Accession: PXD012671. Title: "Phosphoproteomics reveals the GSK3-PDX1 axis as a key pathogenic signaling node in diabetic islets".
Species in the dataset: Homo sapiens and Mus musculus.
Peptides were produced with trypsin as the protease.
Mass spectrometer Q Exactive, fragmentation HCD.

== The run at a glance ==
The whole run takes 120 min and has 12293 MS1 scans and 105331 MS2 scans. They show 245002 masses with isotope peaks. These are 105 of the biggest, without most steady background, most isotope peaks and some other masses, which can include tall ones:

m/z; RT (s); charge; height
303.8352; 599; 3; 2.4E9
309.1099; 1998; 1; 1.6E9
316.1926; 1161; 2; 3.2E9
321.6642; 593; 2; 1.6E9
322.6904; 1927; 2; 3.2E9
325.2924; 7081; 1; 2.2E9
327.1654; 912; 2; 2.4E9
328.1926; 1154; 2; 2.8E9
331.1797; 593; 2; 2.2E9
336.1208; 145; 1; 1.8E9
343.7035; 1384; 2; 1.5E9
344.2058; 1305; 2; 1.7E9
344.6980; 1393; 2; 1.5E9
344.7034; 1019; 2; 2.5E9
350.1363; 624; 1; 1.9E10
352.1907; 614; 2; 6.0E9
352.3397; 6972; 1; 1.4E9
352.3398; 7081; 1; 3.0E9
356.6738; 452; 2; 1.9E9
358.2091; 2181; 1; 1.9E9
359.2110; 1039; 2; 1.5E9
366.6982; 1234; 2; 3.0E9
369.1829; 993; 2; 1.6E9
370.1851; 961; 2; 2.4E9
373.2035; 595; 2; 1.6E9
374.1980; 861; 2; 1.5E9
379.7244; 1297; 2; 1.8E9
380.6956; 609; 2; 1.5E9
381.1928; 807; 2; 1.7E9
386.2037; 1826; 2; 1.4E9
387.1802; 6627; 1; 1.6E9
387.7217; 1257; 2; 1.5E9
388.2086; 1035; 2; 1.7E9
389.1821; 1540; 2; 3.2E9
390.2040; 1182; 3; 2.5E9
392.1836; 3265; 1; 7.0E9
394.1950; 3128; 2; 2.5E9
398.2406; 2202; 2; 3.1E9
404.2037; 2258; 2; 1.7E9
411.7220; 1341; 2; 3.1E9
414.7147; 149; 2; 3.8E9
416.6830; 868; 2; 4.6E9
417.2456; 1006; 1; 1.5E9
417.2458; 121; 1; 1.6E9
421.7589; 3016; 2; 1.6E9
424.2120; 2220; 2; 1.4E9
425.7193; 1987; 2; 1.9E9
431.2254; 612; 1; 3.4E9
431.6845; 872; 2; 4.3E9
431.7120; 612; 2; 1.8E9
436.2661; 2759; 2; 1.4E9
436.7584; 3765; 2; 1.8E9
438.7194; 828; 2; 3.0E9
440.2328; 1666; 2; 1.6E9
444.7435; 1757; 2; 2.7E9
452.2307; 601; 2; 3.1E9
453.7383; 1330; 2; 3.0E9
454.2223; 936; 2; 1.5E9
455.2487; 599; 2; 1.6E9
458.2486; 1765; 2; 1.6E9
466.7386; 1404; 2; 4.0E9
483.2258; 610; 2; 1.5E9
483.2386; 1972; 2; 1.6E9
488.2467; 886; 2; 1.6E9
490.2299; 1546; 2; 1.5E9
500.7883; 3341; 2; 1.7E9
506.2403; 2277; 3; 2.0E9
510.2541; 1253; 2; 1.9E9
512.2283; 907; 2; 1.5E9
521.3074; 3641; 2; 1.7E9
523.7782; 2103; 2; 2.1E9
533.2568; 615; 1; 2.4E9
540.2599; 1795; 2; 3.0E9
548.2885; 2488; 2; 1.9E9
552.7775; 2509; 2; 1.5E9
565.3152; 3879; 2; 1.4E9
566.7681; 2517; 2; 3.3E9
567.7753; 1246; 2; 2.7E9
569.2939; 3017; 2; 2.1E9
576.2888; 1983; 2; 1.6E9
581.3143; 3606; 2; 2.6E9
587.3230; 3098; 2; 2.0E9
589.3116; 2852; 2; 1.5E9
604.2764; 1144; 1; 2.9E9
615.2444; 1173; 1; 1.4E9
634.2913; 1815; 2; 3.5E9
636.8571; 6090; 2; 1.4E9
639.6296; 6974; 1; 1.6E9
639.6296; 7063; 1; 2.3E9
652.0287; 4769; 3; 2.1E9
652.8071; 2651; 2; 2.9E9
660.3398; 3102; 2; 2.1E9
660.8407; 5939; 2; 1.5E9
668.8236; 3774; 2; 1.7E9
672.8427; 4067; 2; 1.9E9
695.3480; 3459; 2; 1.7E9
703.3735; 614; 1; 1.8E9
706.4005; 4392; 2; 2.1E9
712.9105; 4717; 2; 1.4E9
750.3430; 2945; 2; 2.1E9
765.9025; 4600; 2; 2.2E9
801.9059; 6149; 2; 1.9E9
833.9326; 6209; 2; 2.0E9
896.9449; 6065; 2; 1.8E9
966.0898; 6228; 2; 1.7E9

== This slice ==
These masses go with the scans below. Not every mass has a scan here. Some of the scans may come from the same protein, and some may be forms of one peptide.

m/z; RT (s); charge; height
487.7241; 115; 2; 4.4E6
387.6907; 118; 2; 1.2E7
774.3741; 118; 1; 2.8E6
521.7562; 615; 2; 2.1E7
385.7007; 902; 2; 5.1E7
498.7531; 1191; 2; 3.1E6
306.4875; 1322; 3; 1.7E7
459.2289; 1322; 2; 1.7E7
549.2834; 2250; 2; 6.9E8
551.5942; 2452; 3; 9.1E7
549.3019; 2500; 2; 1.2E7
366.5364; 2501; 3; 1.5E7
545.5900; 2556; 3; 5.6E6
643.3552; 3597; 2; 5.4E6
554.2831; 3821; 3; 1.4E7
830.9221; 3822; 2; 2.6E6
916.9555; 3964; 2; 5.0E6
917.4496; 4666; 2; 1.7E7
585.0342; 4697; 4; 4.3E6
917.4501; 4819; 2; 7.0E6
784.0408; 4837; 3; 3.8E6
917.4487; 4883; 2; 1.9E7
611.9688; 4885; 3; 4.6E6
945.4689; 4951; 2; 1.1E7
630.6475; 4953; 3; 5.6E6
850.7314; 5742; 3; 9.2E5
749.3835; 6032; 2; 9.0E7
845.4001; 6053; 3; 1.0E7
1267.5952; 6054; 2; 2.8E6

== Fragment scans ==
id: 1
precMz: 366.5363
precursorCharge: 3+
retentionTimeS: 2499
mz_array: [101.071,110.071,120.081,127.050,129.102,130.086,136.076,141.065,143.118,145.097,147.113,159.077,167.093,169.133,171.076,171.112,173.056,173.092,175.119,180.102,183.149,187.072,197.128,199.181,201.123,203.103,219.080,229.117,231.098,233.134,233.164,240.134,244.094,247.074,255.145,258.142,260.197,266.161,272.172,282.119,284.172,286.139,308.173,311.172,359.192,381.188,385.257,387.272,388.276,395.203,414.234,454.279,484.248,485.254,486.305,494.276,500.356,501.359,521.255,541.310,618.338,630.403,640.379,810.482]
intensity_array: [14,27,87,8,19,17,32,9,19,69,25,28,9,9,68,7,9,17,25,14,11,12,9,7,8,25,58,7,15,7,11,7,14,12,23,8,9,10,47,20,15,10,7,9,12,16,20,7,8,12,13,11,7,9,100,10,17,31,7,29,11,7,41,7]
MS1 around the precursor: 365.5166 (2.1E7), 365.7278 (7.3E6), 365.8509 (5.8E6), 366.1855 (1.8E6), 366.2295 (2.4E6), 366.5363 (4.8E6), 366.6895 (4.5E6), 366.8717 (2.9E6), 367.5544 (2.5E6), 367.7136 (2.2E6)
Matches:
#1 TADGIVSH(cam)LK (good, 90%)
Peak labels: y(1)+ (147.113) | y(2)+ (260.197) | y(3)+ (454.279) | y(4)+ (541.310) | y(5)+ (640.379) | y(7)+ (810.482) | b(2)+ (173.092) | y(1)-H2O+ (129.102) | y(1)-NH3+ (130.086) | a(2)+ (145.097) | internal-ADG (244.094) | internal-DGI (286.139) | internal-VSH(cam) (381.188) | internal-SH(cam)L (395.203) | internal-IVSH(cam) (494.276) | imm(H) (110.071)

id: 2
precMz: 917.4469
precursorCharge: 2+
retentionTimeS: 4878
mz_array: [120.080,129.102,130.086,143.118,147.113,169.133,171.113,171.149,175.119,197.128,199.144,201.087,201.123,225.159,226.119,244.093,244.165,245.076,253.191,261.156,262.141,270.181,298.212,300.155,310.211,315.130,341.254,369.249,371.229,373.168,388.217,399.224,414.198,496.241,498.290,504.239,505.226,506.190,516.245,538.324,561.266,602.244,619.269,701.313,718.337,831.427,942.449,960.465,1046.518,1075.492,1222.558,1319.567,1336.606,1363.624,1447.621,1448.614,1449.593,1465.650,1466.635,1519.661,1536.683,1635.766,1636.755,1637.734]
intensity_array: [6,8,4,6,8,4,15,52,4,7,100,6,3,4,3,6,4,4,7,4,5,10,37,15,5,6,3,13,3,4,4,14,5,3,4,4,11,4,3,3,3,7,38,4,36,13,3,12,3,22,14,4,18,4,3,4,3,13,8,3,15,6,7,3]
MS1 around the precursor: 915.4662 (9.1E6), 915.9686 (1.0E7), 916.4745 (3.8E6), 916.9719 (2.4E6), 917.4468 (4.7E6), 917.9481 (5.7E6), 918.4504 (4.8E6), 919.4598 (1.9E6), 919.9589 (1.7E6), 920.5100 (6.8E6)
Matches:
#1 VVVAENFDEIVNNEN(deam)K (fair, 80%)
#2 VVVAENFDEIVNN(deam)ENK (speculative, 15%)
Positional isomers that this scan does not fully resolve.
Peak labels (first sequence): y(1)+ (147.113) | y(2)+ (262.141) | y(4)+ (505.226) | y(5)+ (619.269) | y(6)+ (718.337) | y(7)+ (831.427) | y(8)+ (960.465) | y(9)+ (1075.492) | y(10)+ (1222.558) | y(11)+ (1336.606) | y(12)+ (1465.650) | y(13)+ (1536.683) | y(14)+ (1635.766) | b(2)+ (199.144) | b(3)+ (298.212) | b(4)+ (369.249) | b(5)+ (498.290) | y(1)-H2O+ (129.102) | y(1)-NH3+ (130.086) | y(3)-H2O+ (373.168) | y(5)-NH3+ (602.244) | y(6)-NH3+ (701.313) | y(8)-H2O+ (942.449) | y(11)-NH3+ (1319.567) | y(12)-NH3+ (1448.614) | y(13)-NH3+ (1519.661) | a(2)+ (171.149) | a(4)+ (341.254) | internal-VA-CO (143.118) | internal-VA (171.113) | internal-AE (201.087) | internal-EN (244.093) | internal-DE (245.076) | internal-VVA (270.181) | internal-VAE (300.155) | internal-AEN (315.130) | internal-VVAE (399.224) | internal-VAEN (414.198) | internal-ENFD (506.190) | imm(F) (120.080) | y(14)+ 13C (1636.755)

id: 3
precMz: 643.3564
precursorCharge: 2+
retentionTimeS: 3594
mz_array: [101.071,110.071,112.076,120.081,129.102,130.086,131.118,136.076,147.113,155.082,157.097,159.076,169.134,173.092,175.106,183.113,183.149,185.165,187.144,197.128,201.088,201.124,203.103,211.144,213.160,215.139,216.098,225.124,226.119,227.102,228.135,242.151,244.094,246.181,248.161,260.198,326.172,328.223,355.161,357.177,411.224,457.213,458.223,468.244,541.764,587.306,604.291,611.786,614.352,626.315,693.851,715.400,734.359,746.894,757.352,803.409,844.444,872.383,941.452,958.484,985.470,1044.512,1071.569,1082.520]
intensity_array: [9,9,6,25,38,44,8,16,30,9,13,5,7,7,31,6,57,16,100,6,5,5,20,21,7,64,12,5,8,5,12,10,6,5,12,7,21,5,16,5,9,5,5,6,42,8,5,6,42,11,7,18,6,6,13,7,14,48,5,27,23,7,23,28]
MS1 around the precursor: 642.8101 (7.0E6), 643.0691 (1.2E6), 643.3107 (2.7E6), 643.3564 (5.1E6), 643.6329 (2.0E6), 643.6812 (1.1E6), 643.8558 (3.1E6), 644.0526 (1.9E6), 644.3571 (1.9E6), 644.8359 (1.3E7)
Matches:
#1 TLLNETPEQIK (firm, 99%)
Peak labels: y(1)+ (147.113) | y(2)+ (260.198) | y(5)+ (614.352) | y(6)+ (715.400) | y(7)+ (844.444) | y(8)+ (958.484) | y(9)+ (1071.569) | b(2)+ (215.139) | b(3)+ (328.223) | y(1)-H2O+ (129.102) | y(1)-NH3+ (130.086) | y(8)-NH3+ (941.452) | b(2)-H2O+ (197.128) | a(2)+ (187.144) | internal-PEQ (355.161) | internal-LNE (357.177) | internal-LNET (458.223) | internal-PEQI (468.244) | imm(Q) (101.071)

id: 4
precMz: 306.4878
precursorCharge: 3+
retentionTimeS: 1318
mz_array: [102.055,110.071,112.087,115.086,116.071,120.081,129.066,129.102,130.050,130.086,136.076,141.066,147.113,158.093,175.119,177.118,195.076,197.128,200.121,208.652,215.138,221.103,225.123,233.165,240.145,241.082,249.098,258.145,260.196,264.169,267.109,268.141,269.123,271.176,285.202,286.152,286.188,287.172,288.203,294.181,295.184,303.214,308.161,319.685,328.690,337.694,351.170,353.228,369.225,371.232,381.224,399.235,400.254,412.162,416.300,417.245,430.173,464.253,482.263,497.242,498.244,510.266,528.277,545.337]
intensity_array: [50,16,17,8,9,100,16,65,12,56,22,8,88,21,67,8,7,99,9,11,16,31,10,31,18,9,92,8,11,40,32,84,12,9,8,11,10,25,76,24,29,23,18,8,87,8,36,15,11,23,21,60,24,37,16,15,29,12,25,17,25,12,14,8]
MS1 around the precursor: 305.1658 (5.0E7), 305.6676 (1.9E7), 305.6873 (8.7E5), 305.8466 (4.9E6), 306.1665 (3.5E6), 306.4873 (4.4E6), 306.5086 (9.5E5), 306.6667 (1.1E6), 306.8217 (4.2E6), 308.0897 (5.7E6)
Matches:
#1 EHYAELR (firm, 99%)
Peak labels: y(1)+ (175.119) | y(2)+ (288.203) | y(3)+ (417.245) | b(2)+ (267.109) | b(3)+ (430.173) | y(1)-NH3+ (158.093) | y(2)-NH3+ (271.176) | y(3)-H2O+ (399.235) | y(3)-H2O++ (200.121) | b(2)-H2O+ (249.098) | b(3)-H2O+ (412.162) | a(1)+ (102.055) | imm(H) (110.071) | imm(R-NH3) (112.087) | imm(Y) (136.076)

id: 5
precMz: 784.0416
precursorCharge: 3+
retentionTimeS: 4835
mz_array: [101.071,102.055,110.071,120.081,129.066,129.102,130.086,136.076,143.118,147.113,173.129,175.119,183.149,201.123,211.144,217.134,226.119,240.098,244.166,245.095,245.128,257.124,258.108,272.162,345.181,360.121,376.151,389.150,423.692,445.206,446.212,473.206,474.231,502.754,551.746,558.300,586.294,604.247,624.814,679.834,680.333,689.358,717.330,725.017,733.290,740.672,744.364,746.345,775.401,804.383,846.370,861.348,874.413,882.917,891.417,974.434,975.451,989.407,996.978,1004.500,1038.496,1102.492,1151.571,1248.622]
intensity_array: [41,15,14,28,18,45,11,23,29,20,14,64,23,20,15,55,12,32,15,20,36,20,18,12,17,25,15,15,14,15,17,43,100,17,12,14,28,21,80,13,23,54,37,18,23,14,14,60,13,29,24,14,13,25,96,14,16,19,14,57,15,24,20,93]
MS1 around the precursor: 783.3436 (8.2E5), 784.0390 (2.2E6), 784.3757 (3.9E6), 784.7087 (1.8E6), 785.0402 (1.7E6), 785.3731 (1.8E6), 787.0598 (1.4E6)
Matches:
#1 IPM(ox)DIMEQQPFLSDSKPSDR (good, 95%)
Peak labels: y(1)+ (175.119) | y(4)+ (474.231) | y(6)+ (689.358) | y(6)++ (345.181) | y(7)+ (804.383) | y(8)+ (891.417) | y(8)++ (446.212) | y(9)+ (1004.500) | y(9)++ (502.754) | y(10)+ (1151.571) | y(11)+ (1248.622) | y(11)++ (624.814) | y(15)++ (882.917) | y(17)++ (996.978) | y(19)+++ (746.345) | b(2)+ (211.144) | b(4)+ (473.206) | b(5)+ (586.294) | b(6)+ (717.330) | b(7)+ (846.370) | b(8)+ (974.434) | b(9)+ (1102.492) | y(12)-H2O++ (679.834) | y(12)-NH3++ (680.333) | y(13)-NH3++ (744.364) | b(9)-CH4SO+ (1038.496) | a(2)+ (183.149) | internal-LS-CO (173.129) | internal-LS (201.123) | internal-PF-CO (217.134) | internal-QP (226.119) | internal-EQ-H2O (240.098) | internal-PM(ox) (245.095) | internal-PF (245.128) | internal-QQ (257.124) | internal-EQ (258.108) | internal-PM(ox)D (360.121) | internal-M(ox)DI (376.151) | internal-MEQ (389.150) | internal-PM(ox)DIM (604.247) | internal-PM(ox)DIME (733.290) | imm(Q) (101.071) | imm(E) (102.055) | imm(F) (120.081)

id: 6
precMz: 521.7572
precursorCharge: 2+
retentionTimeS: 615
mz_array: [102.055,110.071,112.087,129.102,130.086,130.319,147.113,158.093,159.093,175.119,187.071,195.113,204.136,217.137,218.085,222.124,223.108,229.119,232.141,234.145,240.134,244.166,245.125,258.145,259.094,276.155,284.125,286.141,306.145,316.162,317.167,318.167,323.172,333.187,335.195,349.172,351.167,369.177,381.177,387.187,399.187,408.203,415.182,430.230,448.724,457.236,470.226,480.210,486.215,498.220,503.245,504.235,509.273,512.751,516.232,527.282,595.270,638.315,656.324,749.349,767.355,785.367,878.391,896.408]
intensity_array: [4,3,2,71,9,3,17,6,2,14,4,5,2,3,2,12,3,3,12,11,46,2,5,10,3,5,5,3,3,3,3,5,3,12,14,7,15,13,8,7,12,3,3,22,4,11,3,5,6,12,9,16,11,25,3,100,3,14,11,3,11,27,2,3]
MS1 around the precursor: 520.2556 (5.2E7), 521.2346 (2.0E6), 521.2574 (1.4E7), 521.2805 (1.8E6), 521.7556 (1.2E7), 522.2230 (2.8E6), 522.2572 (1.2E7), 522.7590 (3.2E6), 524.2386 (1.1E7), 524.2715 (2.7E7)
Matches:
#1 EKEEPPGEK (firm, 99%)
Peak labels: y(1)+ (147.113) | y(2)+ (276.155) | y(4)+ (430.230) | y(5)+ (527.282) | y(6)+ (656.324) | y(7)+ (785.367) | y(8)++ (457.236) | b(2)+ (258.145) | b(3)+ (387.187) | b(4)+ (516.232) | b(7)+ (767.355) | b(8)+ (896.408) | y(1)-H2O+ (129.102) | y(1)-NH3+ (130.086) | y(5)-H2O+ (509.273) | y(6)-H2O+ (638.315) | y(8)-NH3++ (448.724) | b(2)-H2O+ (240.134) | b(3)-H2O+ (369.177) | b(4)-H2O+ (498.220) | b(5)-H2O+ (595.270) | b(7)-H2O+ (749.349) | b(8)-H2O+ (878.391) | a(1)+ (102.055) | parent-H2O++ (512.751) | internal-GE (187.071) | internal-PP (195.113) | internal-EE (259.094) | internal-PGE (284.125) | internal-EPPG (381.177)

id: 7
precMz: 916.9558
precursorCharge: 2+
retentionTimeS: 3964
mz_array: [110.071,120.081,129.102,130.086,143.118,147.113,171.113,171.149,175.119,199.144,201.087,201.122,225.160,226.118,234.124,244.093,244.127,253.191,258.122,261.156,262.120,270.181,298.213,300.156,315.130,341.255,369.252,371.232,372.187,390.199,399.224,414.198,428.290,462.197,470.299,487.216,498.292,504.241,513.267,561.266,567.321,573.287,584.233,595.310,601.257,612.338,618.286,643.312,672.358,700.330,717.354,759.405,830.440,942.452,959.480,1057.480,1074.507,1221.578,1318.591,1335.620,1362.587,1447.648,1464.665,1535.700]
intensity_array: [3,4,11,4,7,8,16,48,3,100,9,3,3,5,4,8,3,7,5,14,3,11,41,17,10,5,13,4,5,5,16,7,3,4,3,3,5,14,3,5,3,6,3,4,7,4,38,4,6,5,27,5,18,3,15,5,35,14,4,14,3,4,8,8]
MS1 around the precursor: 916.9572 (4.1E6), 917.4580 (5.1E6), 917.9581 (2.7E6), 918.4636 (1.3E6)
Matches:
#1 VVVAENFDEIVNNENK (firm, 99%)
Peak labels: y(1)+ (147.113) | y(2)+ (261.156) | y(3)+ (390.199) | y(4)+ (504.241) | y(5)+ (618.286) | y(6)+ (717.354) | y(7)+ (830.440) | y(8)+ (959.480) | y(9)+ (1074.507) | y(10)+ (1221.578) | y(11)+ (1335.620) | y(12)+ (1464.665) | y(13)+ (1535.700) | b(2)+ (199.144) | b(3)+ (298.213) | b(4)+ (369.252) | b(5)+ (498.292) | b(6)+ (612.338) | b(7)+ (759.405) | y(1)-H2O+ (129.102) | y(1)-NH3+ (130.086) | y(2)-NH3+ (244.127) | y(3)-H2O+ (372.187) | y(4)-NH3+ (487.216) | y(5)-NH3+ (601.257) | y(6)-NH3+ (700.330) | y(8)-NH3+ (942.452) | y(9)-NH3+ (1057.480) | y(11)-NH3+ (1318.591) | y(12)-NH3+ (1447.648) | b(6)-NH3+ (595.310) | a(2)+ (171.149) | a(4)+ (341.255) | a(5)+ (470.299) | internal-VA-CO (143.118) | internal-VA (171.113) | internal-AE (201.087) | internal-NF-CO (234.124) | internal-EN (244.093) | internal-NF (262.120) | internal-VVA (270.181) | internal-VAE (300.156) | internal-AEN (315.130) | internal-VVAE (399.224) | internal-VAEN (414.198) | internal-AENF (462.197) | imm(F) (120.081)

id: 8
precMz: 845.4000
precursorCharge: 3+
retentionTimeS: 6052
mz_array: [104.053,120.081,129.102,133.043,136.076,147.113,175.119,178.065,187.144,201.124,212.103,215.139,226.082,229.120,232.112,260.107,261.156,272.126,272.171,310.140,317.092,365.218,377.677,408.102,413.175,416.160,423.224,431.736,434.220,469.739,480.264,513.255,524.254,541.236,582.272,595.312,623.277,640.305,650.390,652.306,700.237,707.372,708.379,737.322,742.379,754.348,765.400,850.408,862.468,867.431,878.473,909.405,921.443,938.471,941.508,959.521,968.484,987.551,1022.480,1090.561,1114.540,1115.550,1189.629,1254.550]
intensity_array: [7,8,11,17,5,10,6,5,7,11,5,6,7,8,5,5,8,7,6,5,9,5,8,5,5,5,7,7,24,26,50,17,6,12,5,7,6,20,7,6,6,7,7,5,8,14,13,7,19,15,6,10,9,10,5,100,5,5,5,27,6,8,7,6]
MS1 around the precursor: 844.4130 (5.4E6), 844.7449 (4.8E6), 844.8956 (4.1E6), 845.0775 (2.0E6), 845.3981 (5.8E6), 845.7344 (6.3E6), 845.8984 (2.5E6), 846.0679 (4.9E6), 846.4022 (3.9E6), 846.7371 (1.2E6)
Matches:
#1 PNSNQVNLASC(cam)C(cam)VMPPDLTAFAK (firm, 99%)
Peak labels: y(1)+ (147.113) | y(3)+ (365.218) | y(6)+ (650.390) | y(8)+ (862.468) | y(8)++ (431.736) | y(9)+ (959.521) | y(9)++ (480.264) | y(10)+ (1090.561) | y(11)+ (1189.629) | y(11)++ (595.312) | b(2)+ (212.103) | b(4)+ (413.175) | b(5)+ (541.236) | b(6)+ (640.305) | b(7)+ (754.348) | b(8)+ (867.431) | b(9)+ (938.471) | y(1)-H2O+ (129.102) | y(2)-NH3+ (201.124) | y(8)-NH3++ (423.224) | y(9)-H2O+ (941.508) | b(6)-NH3+ (623.277) | b(7)-NH3+ (737.322) | b(8)-NH3+ (850.408) | b(9)-NH3+ (921.443) | internal-LT-CO (187.144) | internal-LT (215.139) | internal-DL (229.120) | internal-C(cam)V-CO (232.112) | internal-C(cam)V (260.107) | internal-PPD (310.140) | internal-SC(cam)C(cam) (408.102) | imm(M) (104.053) | imm(F) (120.081) | imm(C(cam)) (133.043)

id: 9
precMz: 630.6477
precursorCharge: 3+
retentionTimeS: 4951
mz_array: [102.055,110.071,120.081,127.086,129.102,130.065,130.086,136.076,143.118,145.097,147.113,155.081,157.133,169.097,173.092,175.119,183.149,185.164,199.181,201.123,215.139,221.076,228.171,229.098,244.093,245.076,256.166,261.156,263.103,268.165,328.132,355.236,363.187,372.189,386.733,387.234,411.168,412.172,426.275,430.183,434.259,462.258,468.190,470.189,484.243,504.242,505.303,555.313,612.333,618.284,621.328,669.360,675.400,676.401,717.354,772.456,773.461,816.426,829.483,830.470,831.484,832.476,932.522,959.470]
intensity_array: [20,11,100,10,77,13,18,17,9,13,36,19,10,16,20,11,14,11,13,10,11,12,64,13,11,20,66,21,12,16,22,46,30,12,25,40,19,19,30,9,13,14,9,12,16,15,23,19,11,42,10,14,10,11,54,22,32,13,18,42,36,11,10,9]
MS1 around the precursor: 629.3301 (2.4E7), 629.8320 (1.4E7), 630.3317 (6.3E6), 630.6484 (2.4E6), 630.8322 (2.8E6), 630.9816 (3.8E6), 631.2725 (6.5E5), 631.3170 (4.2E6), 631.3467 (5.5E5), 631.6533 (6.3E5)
Relative to scan 7, this peptide measures about 57.02 Da heavier. Shared peaks include that scan's y(1)+, y(2)+, y(4)+, y(5)+, y(6)+ and y(8)+. Shifted by that mass: scan 7's b(2)+ to 256.166, b(3)+ to 355.236, b(4)+ to 426.275, b(5)+ to 555.313, b(6)+ to 669.360.
Matches:
#1 (cam)-VVVAENFDEIVNNENK (fair, 75%)
Peak labels: y(1)+ (147.113) | y(2)+ (261.156) | y(4)+ (504.242) | y(5)+ (618.284) | y(6)+ (717.354) | y(8)+ (959.470) | b(2)+ (256.166) | b(3)+ (355.236) | b(4)+ (426.275) | b(5)+ (555.313) | b(6)+ (669.360) | b(7)+ (816.426) | y(1)-NH3+ (130.086) | y(3)-H2O+ (372.189) | a(1)+ (129.102) | a(2)+ (228.171) | internal-EN (244.093) | internal-DE (245.076) | internal-FD (263.103) | imm(E) (102.055) | imm(F) (120.081)

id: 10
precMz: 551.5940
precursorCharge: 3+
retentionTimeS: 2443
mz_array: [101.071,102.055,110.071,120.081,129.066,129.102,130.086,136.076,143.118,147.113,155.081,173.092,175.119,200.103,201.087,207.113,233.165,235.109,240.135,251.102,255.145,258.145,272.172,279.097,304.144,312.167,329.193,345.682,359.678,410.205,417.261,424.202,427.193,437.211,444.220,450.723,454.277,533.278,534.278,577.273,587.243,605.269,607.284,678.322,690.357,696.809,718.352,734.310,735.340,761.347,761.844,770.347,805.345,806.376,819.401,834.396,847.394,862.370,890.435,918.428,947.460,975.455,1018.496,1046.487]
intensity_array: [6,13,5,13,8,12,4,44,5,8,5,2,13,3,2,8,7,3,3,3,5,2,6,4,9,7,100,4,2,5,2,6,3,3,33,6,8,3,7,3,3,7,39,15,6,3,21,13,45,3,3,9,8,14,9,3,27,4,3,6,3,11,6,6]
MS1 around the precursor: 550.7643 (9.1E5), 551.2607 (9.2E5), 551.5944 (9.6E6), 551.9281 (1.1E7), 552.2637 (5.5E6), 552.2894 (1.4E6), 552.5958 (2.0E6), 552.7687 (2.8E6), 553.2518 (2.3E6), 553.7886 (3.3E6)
Matches:
#1 IFRDGEEAGAYDGPR (firm, 99%)
Peak labels: y(1)+ (175.119) | y(2)+ (272.172) | y(3)+ (329.193) | y(4)+ (444.220) | y(5)+ (607.284) | y(5)++ (304.144) | y(6)+ (678.322) | y(7)+ (735.340) | y(8)+ (806.376) | y(13)++ (696.809) | y(14)++ (770.347) | b(3)+ (417.261) | b(6)+ (718.352) | b(6)++ (359.678) | b(7)+ (847.394) | b(7)++ (424.202) | b(8)+ (918.428) | b(9)+ (975.455) | b(10)+ (1046.487) | y(2)-NH3+ (255.145) | y(3)-NH3+ (312.167) | y(4)-NH3+ (427.193) | y(14)-H2O++ (761.347) | a(2)+ (233.165) | a(6)+ (690.357) | a(7)+ (819.401) | a(8)+ (890.435) | a(9)+ (947.460) | a(10)+ (1018.496) | internal-AG-CO (101.071) | internal-AG (129.066) | internal-GP (155.081) | internal-EA-CO (173.092) | internal-AGA (200.103) | internal-EA (201.087) | internal-AY-CO (207.113) | internal-AY (235.109) | internal-YD-CO (251.102) | internal-YD (279.097) | imm(E) (102.055) | imm(F) (120.081) | imm(Y) (136.076) | y(14)-H2O++ 13C (761.844)

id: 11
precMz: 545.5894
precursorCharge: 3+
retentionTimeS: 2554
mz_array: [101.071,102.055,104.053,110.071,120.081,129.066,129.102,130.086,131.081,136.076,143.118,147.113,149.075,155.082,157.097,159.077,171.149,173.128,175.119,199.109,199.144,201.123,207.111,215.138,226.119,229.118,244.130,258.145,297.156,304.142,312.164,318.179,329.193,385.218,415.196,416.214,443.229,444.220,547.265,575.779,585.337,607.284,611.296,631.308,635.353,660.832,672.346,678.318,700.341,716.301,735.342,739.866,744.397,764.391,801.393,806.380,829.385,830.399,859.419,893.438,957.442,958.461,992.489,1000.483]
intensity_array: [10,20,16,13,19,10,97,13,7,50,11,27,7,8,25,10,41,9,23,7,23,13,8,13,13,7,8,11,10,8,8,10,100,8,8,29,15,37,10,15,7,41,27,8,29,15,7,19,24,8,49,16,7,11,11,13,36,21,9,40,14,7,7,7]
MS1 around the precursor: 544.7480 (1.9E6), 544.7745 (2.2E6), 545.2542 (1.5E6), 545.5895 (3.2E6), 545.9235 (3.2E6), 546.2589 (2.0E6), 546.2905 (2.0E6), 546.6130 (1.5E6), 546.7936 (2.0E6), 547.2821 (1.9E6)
Against scan 10, the neutral mass is about 18.01 Da lighter. Shared peaks include scan 10's y(1)+, y(3)+, y(4)+, y(5)+, y(5)++, y(6)+, y(7)+ and y(8)+. Moved by the same mass, divided by the ion's charge: that scan's b(6)+ to 700.341, b(7)+ to 829.385, b(7)++ to 415.196, b(9)+ to 957.442.
Matches:
#1 IFRD(-h2o)GEEAGAYDGPR (fair, 65%)
#2 IFRDGE(-h2o)EAGAYDGPR (speculative, 15%)
Positional isomers that this scan does not fully resolve.
Peak labels (first sequence): y(1)+ (175.119) | y(3)+ (329.193) | y(4)+ (444.220) | y(5)+ (607.284) | y(5)++ (304.142) | y(6)+ (678.318) | y(7)+ (735.342) | y(8)+ (806.380) | b(6)+ (700.341) | b(7)+ (829.385) | b(7)++ (415.196) | b(9)+ (957.442) | y(3)-NH3+ (312.164) | a(6)+ (672.346) | a(7)+ (801.393) | imm(E) (102.055) | imm(F) (120.081) | imm(Y) (136.076)

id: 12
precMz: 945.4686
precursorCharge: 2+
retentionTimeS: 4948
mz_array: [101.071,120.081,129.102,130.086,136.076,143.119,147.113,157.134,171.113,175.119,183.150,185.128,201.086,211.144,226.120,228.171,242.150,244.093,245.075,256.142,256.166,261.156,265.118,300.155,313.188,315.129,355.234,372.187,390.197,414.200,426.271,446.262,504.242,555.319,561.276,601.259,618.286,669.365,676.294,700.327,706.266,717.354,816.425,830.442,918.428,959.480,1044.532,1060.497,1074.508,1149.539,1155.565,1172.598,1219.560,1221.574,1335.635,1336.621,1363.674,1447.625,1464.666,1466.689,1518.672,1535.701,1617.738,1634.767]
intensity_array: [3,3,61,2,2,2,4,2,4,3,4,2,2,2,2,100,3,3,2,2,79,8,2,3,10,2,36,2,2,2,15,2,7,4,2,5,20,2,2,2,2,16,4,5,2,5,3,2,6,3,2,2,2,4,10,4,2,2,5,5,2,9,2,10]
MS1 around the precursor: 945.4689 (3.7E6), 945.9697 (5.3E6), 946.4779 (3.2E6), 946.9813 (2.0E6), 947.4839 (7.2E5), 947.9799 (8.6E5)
Relative to scan 7, the neutral mass is about 57.03 Da heavier. The peaks in common include scan 7's y(5)+, y(6)+, y(7)+, y(8)+, y(9)+, y(10)+, y(12)+ and y(13)+. Moved by the same mass: scan 7's b(2)+ to 256.166, b(3)+ to 355.234, b(4)+ to 426.271, b(5)+ to 555.319, b(7)+ to 816.425.
Matches:
#1 (cam)-VVVAENFDEIVNNENK (fair, 75%)
Peak labels: y(1)+ (147.113) | y(2)+ (261.156) | y(3)+ (390.197) | y(4)+ (504.242) | y(5)+ (618.286) | y(6)+ (717.354) | y(7)+ (830.442) | y(8)+ (959.480) | y(9)+ (1074.508) | y(10)+ (1221.574) | y(12)+ (1464.666) | y(13)+ (1535.701) | y(14)+ (1634.767) | b(2)+ (256.166) | b(3)+ (355.234) | b(4)+ (426.271) | b(5)+ (555.319) | b(7)+ (816.425) | b(9)+ (1060.497) | y(1)-NH3+ (130.086) | y(3)-H2O+ (372.187) | y(5)-NH3+ (601.259) | y(6)-NH3+ (700.327) | y(12)-NH3+ (1447.625) | y(13)-NH3+ (1518.672) | y(14)-NH3+ (1617.738) | b(10)-H2O+ (1155.565) | a(1)+ (129.102) | a(2)+ (228.171) | internal-VA-CO (143.119) | internal-VA (171.113) | internal-AE (201.086) | internal-EN (244.093) | internal-DE (245.075) | internal-VAE (300.155) | internal-AEN (315.129) | internal-VAEN (414.200) | imm(F) (120.081)

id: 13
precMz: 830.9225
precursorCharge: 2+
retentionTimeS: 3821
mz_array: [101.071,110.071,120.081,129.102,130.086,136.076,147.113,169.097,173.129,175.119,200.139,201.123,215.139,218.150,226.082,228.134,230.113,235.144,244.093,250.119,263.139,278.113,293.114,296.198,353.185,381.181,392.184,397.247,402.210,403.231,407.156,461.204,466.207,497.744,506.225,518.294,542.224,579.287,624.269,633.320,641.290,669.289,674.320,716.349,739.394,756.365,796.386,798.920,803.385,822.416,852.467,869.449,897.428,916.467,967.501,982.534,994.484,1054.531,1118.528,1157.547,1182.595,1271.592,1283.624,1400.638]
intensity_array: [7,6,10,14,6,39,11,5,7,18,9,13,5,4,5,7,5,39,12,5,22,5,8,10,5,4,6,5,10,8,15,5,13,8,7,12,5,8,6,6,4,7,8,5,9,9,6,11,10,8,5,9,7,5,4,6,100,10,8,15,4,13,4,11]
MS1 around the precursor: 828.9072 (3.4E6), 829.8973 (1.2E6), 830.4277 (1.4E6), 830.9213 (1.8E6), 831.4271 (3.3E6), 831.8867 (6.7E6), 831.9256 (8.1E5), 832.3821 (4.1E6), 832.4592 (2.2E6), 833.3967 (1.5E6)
Matches:
#1 LSLTQSDISHIGSM(ox)R (firm, 99%)
Peak labels: y(1)+ (175.119) | y(4)+ (466.207) | y(5)+ (579.287) | y(6)+ (716.349) | y(7)+ (803.385) | y(8)+ (916.467) | y(10)+ (1118.528) | y(12)++ (674.320) | b(2)+ (201.123) | y(4)-CH4SO+ (402.210) | y(8)-CH4SO+ (852.467) | y(9)-CH4SO+ (967.501) | y(10)-CH4SO+ (1054.531) | b(3)-H2O+ (296.198) | b(4)-H2O+ (397.247) | a(2)+ (173.129) | parent-CH4SO++ (798.920) | imm(Q) (101.071) | imm(H) (110.071)
Likely co-fragmented peptide: VYENYPTYDLTER, charge 2, m/z 831.89; its peaks: b(2)+ (263.139) | b(3)+ (392.184) | b(4)+ (506.225) | y(4)+ (518.294) | y(5)+ (633.320) | b(5)+ (669.289) | y(6)+ (796.386) | y(7)+ (897.428) | y(8)+ (994.484) | y(9)+ (1157.547) | y(10)+ (1271.592) | y(11)+ (1400.638)

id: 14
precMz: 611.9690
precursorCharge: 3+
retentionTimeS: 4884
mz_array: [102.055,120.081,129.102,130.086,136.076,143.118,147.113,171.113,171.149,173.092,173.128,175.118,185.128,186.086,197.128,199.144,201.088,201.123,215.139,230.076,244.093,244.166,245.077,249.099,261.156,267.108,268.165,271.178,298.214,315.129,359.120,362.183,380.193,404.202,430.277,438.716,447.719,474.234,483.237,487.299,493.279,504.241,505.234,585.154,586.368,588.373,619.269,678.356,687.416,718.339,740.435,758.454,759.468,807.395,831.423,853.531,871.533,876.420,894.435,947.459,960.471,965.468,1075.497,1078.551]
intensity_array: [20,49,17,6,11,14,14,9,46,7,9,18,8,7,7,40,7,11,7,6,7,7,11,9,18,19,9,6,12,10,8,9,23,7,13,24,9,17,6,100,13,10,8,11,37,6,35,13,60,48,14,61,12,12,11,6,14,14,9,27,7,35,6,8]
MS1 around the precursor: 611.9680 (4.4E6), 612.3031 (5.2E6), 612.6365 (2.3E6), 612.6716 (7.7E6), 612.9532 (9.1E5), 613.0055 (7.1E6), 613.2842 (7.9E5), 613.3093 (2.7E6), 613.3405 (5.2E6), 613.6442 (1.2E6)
Relative to scan 7, the neutral mass is about 0.99 Da heavier. The peaks in common include that scan's b(2)+, b(3)+, y(1)+, y(2)+ and y(4)+. Shifted by that mass: scan 7's y(5)+ to 619.269, y(6)+ to 718.339, y(7)+ to 831.423, y(8)+ to 960.471, y(9)+ to 1075.497.
Matches:
#1 VVVAENFDEIVN(deam)NENK (fair, 80%)
#2 VVVAENFDEIVNN(deam)ENK (speculative, 20%)
Positional isomers that this scan does not fully resolve.
Peak labels (first sequence): y(1)+ (147.113) | y(2)+ (261.156) | y(4)+ (504.241) | y(5)+ (619.269) | y(6)+ (718.339) | y(7)+ (831.423) | y(8)+ (960.471) | y(9)+ (1075.497) | b(2)+ (199.144) | b(3)+ (298.214) | y(1)-H2O+ (129.102) | y(1)-NH3+ (130.086) | a(2)+ (171.149) | internal-AEN (315.129) | internal-N(deam)NE (359.120) | internal-FDEI (505.234) | imm(E) (102.055) | imm(F) (120.081)

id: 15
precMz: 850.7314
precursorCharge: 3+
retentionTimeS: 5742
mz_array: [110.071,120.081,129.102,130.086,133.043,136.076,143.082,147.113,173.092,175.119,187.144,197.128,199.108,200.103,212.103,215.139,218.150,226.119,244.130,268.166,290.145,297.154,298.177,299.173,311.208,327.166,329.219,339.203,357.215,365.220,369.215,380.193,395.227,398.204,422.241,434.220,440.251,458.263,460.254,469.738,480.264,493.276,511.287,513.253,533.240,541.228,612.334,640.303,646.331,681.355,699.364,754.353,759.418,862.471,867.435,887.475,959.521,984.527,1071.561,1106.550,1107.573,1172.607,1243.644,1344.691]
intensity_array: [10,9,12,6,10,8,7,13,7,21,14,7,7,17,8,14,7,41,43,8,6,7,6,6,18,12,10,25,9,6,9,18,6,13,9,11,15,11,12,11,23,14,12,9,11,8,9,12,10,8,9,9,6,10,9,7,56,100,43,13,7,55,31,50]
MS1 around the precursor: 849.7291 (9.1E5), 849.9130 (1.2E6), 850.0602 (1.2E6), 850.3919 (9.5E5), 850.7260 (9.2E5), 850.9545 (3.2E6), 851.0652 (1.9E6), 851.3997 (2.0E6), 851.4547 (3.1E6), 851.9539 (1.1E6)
Compared with scan 8, the neutral mass is about 15.99 Da heavier. Recurring here: that scan's b(6)+, b(7)+, b(8)+, y(1)+, y(3)+, y(8)+, y(9)+ and y(9)++. Shifted by that mass: scan 8's y(10)+ to 1106.550.
Matches:
#1 PNSNQVNLASC(cam)C(cam)VM(ox)PPDLTAFAK (firm, 99%)
Peak labels: y(1)+ (147.113) | y(2)+ (218.150) | y(3)+ (365.220) | y(8)+ (862.471) | y(9)+ (959.521) | y(9)++ (480.264) | y(10)+ (1106.550) | b(2)+ (212.103) | b(5)+ (541.228) | b(6)+ (640.303) | b(7)+ (754.353) | b(8)+ (867.435) | y(1)-H2O+ (129.102) | y(1)-NH3+ (130.086) | imm(F) (120.081) | imm(C(cam)) (133.043)

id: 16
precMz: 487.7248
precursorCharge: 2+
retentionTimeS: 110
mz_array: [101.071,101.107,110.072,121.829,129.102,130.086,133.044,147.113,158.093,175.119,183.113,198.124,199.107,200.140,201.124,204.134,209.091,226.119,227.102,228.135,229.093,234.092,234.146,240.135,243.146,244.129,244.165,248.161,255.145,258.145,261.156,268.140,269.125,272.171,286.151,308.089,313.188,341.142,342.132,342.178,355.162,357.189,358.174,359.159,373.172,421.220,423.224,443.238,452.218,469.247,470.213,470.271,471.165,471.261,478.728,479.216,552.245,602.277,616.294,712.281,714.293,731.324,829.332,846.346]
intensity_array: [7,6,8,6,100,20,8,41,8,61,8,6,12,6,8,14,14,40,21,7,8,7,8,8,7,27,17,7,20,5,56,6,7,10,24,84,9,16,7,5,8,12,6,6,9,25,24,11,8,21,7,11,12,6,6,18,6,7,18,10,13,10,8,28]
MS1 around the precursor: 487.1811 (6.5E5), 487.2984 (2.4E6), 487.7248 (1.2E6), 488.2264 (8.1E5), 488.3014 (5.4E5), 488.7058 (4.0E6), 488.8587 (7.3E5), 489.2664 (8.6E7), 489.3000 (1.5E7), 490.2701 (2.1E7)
Matches:
#1 KDEDPENK (firm, 99%)
Peak labels: y(1)+ (147.113) | y(2)+ (261.156) | y(5)+ (602.277) | y(6)+ (731.324) | y(7)+ (846.346) | b(2)+ (244.129) | b(3)+ (373.172) | b(6)+ (714.293) | y(1)-H2O+ (129.102) | y(1)-NH3+ (130.086) | y(2)-H2O+ (243.146) | b(2)-H2O+ (226.119) | b(2)-NH3+ (227.102) | b(3)-H2O+ (355.162) | a(1)+ (101.107) | parent-NH3++ (479.216) | internal-EDP (342.132)

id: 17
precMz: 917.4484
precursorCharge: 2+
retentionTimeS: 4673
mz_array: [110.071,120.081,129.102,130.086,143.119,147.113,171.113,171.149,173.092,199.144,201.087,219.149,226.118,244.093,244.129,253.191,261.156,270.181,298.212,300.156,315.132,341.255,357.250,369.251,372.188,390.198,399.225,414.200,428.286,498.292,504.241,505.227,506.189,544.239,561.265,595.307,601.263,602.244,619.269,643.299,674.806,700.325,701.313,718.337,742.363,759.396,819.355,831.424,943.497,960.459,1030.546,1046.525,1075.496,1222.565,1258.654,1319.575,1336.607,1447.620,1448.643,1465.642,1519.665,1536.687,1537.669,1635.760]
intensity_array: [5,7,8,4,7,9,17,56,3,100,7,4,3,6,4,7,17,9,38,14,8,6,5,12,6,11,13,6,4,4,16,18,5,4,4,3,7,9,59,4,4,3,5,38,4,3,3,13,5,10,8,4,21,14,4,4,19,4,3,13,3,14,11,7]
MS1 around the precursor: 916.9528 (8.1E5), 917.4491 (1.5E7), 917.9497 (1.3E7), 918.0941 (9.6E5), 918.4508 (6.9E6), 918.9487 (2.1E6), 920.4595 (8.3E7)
Against scan 7, the neutral mass is about 0.99 Da heavier. Recurring here: scan 7's b(2)+, b(3)+, b(4)+, b(5)+, b(7)+, y(1)+, y(2)+ and y(3)+. Moved by the same mass: scan 7's y(4)+ to 505.227, y(5)+ to 619.269, y(6)+ to 718.337, y(7)+ to 831.424, y(8)+ to 960.459.
Matches:
#1 VVVAENFDEIVNN(deam)ENK (fair, 70%)
#2 VVVAENFDEIVN(deam)NENK (speculative, 30%)
Positional isomers that this scan does not fully resolve.
Peak labels (first sequence): y(1)+ (147.113) | y(2)+ (261.156) | y(3)+ (390.198) | y(4)+ (505.227) | y(5)+ (619.269) | y(6)+ (718.337) | y(7)+ (831.424) | y(8)+ (960.459) | y(9)+ (1075.496) | y(10)+ (1222.565) | y(11)+ (1336.607) | y(12)+ (1465.642) | y(13)+ (1536.687) | y(14)+ (1635.760) | b(2)+ (199.144) | b(3)+ (298.212) | b(4)+ (369.251) | b(5)+ (498.292) | b(7)+ (759.396) | y(1)-H2O+ (129.102) | y(1)-NH3+ (130.086) | y(2)-NH3+ (244.129) | y(3)-H2O+ (372.188) | y(5)-H2O+ (601.263) | y(5)-NH3+ (602.244) | y(6)-H2O+ (700.325) | y(6)-NH3+ (701.313) | y(11)-NH3+ (1319.575) | y(12)-H2O+ (1447.620) | y(13)-NH3+ (1519.665) | b(6)-NH3+ (595.307) | a(2)+ (171.149) | a(4)+ (341.255) | internal-VA-CO (143.119) | internal-VA (171.113) | internal-AE-CO (173.092) | internal-AE (201.087) | internal-EN (244.093) | internal-VVA (270.181) | internal-VAE (300.156) | internal-AEN (315.132) | internal-VVAE (399.225) | internal-VAEN (414.200) | internal-ENFD (506.189) | imm(F) (120.081)

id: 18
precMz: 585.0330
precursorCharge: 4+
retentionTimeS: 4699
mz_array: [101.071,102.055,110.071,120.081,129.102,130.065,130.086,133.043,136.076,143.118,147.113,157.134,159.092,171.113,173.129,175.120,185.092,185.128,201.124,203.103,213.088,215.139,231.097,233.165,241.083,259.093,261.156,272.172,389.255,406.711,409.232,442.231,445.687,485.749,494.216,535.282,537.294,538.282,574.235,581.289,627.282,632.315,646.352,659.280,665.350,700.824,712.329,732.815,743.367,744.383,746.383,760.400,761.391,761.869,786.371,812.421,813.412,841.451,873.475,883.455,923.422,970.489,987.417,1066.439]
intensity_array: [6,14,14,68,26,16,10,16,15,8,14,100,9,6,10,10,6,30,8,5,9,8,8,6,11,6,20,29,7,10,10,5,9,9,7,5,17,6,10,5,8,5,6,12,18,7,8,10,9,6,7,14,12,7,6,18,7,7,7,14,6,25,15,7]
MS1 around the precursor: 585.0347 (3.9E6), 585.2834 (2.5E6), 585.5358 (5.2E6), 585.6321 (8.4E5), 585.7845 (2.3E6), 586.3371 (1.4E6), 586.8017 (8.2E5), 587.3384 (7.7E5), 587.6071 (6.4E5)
Matches:
#1 KFIQENIFGIC(cam)PHM(ox)TEDNK (fair, 70%)
Peak labels: y(1)+ (147.113) | y(2)+ (261.156) | y(7)++ (445.687) | y(8)+ (987.417) | y(8)++ (494.216) | y(9)++ (574.235) | y(11)++ (659.280) | y(12)++ (732.815) | b(3)+ (389.255) | b(5)+ (646.352) | b(6)+ (760.400) | b(7)+ (873.475) | y(1)-H2O+ (129.102) | y(1)-NH3+ (130.086) | y(8)-CH4SO+ (923.422) | y(11)-CH4SO++ (627.282) | b(6)-NH3+ (743.367) | imm(Q) (101.071) | imm(E) (102.055) | imm(H) (110.071) | imm(F) (120.081) | imm(C(cam)) (133.043)

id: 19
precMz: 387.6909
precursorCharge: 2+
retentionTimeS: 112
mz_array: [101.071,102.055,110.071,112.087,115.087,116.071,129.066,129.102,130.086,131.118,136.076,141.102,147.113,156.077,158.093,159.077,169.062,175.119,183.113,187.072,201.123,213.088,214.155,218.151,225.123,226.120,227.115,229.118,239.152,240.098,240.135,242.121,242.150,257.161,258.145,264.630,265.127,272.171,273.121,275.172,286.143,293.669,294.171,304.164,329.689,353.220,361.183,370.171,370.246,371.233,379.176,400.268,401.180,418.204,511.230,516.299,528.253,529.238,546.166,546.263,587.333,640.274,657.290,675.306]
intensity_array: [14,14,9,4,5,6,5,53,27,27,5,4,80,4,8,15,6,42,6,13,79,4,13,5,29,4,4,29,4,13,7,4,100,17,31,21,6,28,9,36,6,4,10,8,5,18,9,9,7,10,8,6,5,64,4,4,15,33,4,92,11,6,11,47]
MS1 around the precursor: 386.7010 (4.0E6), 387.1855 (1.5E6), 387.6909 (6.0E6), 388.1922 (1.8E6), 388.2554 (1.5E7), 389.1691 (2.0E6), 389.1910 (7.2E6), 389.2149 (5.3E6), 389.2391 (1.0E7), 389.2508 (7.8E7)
Matches:
#1 VEQGGER (firm, 99%)
Peak labels: y(1)+ (175.119) | y(2)+ (304.164) | y(3)+ (361.183) | y(4)+ (418.204) | y(5)+ (546.263) | y(6)+ (675.306) | b(2)+ (229.118) | y(1)-NH3+ (158.093) | y(4)-NH3+ (401.180) | y(5)-H2O+ (528.253) | y(5)-NH3+ (529.238) | y(5)-H2O++ (264.630) | y(6)-H2O+ (657.290) | a(2)+ (201.123) | parent-NH3++ (379.176) | internal-GE-CO (159.077) | internal-GE-H2O (169.062) | internal-GE (187.072) | imm(Q) (101.071) | imm(E) (102.055) | imm(R-NH3) (112.087)

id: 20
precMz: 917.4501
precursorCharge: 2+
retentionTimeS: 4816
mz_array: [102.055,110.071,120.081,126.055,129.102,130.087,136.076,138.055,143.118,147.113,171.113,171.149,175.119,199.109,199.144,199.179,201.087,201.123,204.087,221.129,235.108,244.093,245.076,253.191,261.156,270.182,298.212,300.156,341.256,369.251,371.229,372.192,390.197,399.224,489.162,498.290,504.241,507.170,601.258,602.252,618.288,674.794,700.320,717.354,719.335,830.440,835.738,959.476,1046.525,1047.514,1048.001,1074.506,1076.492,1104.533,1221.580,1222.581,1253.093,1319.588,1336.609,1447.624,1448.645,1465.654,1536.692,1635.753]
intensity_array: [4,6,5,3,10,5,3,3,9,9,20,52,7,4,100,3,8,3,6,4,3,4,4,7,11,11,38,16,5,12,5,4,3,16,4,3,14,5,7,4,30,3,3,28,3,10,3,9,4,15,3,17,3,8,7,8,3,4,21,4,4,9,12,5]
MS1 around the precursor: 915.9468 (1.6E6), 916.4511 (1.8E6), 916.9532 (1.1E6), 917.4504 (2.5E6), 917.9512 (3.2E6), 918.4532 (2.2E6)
Compared with scan 7, this peptide measures about 0.99 Da heavier. Recurring here: that scan's y(3)+, y(4)+, y(5)+, y(6)+, y(7)+, y(8)+, y(9)+ and y(10)+. Shifted by that mass: scan 7's y(11)+ to 1336.609, y(12)+ to 1465.654, y(13)+ to 1536.692.
Matches:
#1 VVVAEN(deam)FDEIVNNENK (firm, 98%)
Peak labels: y(1)+ (147.113) | y(2)+ (261.156) | y(3)+ (390.197) | y(4)+ (504.241) | y(5)+ (618.288) | y(6)+ (717.354) | y(7)+ (830.440) | y(8)+ (959.476) | y(9)+ (1074.506) | y(10)+ (1221.580) | y(11)+ (1336.609) | y(12)+ (1465.654) | y(13)+ (1536.692) | y(14)+ (1635.753) | b(2)+ (199.144) | b(3)+ (298.212) | b(4)+ (369.251) | b(5)+ (498.290) | y(1)-H2O+ (129.102) | y(1)-NH3+ (130.087) | y(3)-H2O+ (372.192) | y(5)-NH3+ (601.258) | y(6)-NH3+ (700.320) | y(11)-NH3+ (1319.588) | y(12)-H2O+ (1447.624) | a(2)+ (171.149) | a(4)+ (341.256) | internal-VA-CO (143.118) | internal-VA (171.113) | internal-AE (201.087) | internal-NE (244.093) | internal-EN(deam) (245.076) | internal-VVA (270.182) | internal-VAE (300.156) | internal-VVAE (399.224) | internal-EN(deam)FD (507.170) | imm(E) (102.055) | imm(F) (120.081) | y(10)+ 13C (1222.581)

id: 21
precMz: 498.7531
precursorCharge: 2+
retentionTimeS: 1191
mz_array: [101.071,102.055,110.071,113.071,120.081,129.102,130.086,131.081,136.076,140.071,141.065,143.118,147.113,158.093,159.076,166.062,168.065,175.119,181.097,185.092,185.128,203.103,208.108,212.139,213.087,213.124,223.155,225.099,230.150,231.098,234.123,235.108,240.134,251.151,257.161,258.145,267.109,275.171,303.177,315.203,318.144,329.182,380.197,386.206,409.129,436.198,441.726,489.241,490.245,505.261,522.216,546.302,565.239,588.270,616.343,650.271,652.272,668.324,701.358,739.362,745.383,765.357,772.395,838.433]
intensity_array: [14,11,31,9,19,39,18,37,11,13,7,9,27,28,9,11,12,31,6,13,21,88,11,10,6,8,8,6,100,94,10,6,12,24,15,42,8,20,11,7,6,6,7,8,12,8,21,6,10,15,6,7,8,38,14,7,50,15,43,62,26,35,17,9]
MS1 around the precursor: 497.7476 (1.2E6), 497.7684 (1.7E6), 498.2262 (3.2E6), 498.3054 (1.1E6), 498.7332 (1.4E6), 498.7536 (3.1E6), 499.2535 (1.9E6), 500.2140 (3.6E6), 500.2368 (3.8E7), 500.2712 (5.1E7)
Matches:
#1 (cam)-TVAYTEQK (fair, 80%)
Peak labels: y(1)+ (147.113) | y(2)+ (275.171) | y(4)+ (505.261) | y(5)+ (668.324) | y(6)+ (739.362) | y(7)+ (838.433) | b(1)+ (159.076) | b(2)+ (258.145) | b(3)+ (329.182) | y(1)-H2O+ (129.102) | y(1)-NH3+ (130.086) | y(2)-H2O+ (257.161) | y(3)-H2O+ (386.206) | b(2)-H2O+ (240.134) | a(1)+ (131.081) | a(2)+ (230.150) | parent-NH3++ (490.245) | internal-YTEQ (522.216) | imm(Q) (101.071) | imm(E) (102.055) | imm(Y) (136.076)

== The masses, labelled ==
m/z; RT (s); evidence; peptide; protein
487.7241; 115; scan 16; KDEDPENK; IK
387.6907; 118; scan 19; VEQGGER; SLC4A4
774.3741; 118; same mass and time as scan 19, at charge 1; VEQGGER; SLC4A4
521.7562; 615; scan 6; EKEEPPGEK; AFG3L2
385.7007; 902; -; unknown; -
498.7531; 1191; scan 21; (cam)-TVAYTEQK (uncertain); PDIA3, if the peptide is right
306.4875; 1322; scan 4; EHYAELR; NME3
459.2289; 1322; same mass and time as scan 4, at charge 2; EHYAELR; NME3
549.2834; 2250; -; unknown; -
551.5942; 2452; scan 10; IFRDGEEAGAYDGPR; PDIA3
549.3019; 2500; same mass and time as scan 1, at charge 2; TADGIVSH(cam)LK; PDIA3
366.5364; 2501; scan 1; TADGIVSH(cam)LK; PDIA3
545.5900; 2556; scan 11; IFRD(-h2o)GEEAGAYDGPR (site uncertain); PDIA3
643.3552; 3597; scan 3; TLLNETPEQIK; PROM1
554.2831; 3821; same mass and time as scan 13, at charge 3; LSLTQSDISHIGSM(ox)R; MACROH2A2
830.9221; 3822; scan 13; LSLTQSDISHIGSM(ox)R; MACROH2A2
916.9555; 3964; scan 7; VVVAENFDEIVNNENK; PDIA3
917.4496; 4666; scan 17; VVVAENFDEIVNN(deam)ENK (site uncertain); PDIA3
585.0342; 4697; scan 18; KFIQENIFGIC(cam)PHM(ox)TEDNK (uncertain); PDIA3, if the peptide is right
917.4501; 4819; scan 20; VVVAEN(deam)FDEIVNNENK; PDIA3
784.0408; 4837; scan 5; IPM(ox)DIMEQQPFLSDSKPSDR; SLC4A4
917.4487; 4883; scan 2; VVVAENFDEIVNNEN(deam)K (site uncertain); PDIA3
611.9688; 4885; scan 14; VVVAENFDEIVN(deam)NENK (site uncertain); PDIA3
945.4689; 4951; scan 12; (cam)-VVVAENFDEIVNNENK (uncertain); PDIA3, if the peptide is right
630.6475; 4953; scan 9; (cam)-VVVAENFDEIVNNENK (uncertain); PDIA3, if the peptide is right
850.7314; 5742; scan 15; PNSNQVNLASC(cam)C(cam)VM(ox)PPDLTAFAK; GCLM
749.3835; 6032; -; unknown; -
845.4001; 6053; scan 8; PNSNQVNLASC(cam)C(cam)VMPPDLTAFAK; GCLM
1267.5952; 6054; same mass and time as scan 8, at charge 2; PNSNQVNLASC(cam)C(cam)VMPPDLTAFAK; GCLM

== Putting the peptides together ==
- Scans 1, 2, 7, 10, 11, 14, 17 and 20: 3 peptides of Protein disulfide-isomerase A3 (PDIA3, P30101). These scans cover residues 105-129 and 380-395 of its 505 residues. Scans 9, 12, 18 and 21 may belong here too.
- Scans 5 and 19: 2 peptides of Electrogenic sodium bicarbonate cotransporter 1 (SLC4A4, Q9Y6R1). These scans cover residues 138-144 and 1047-1066 of its 1079 residues.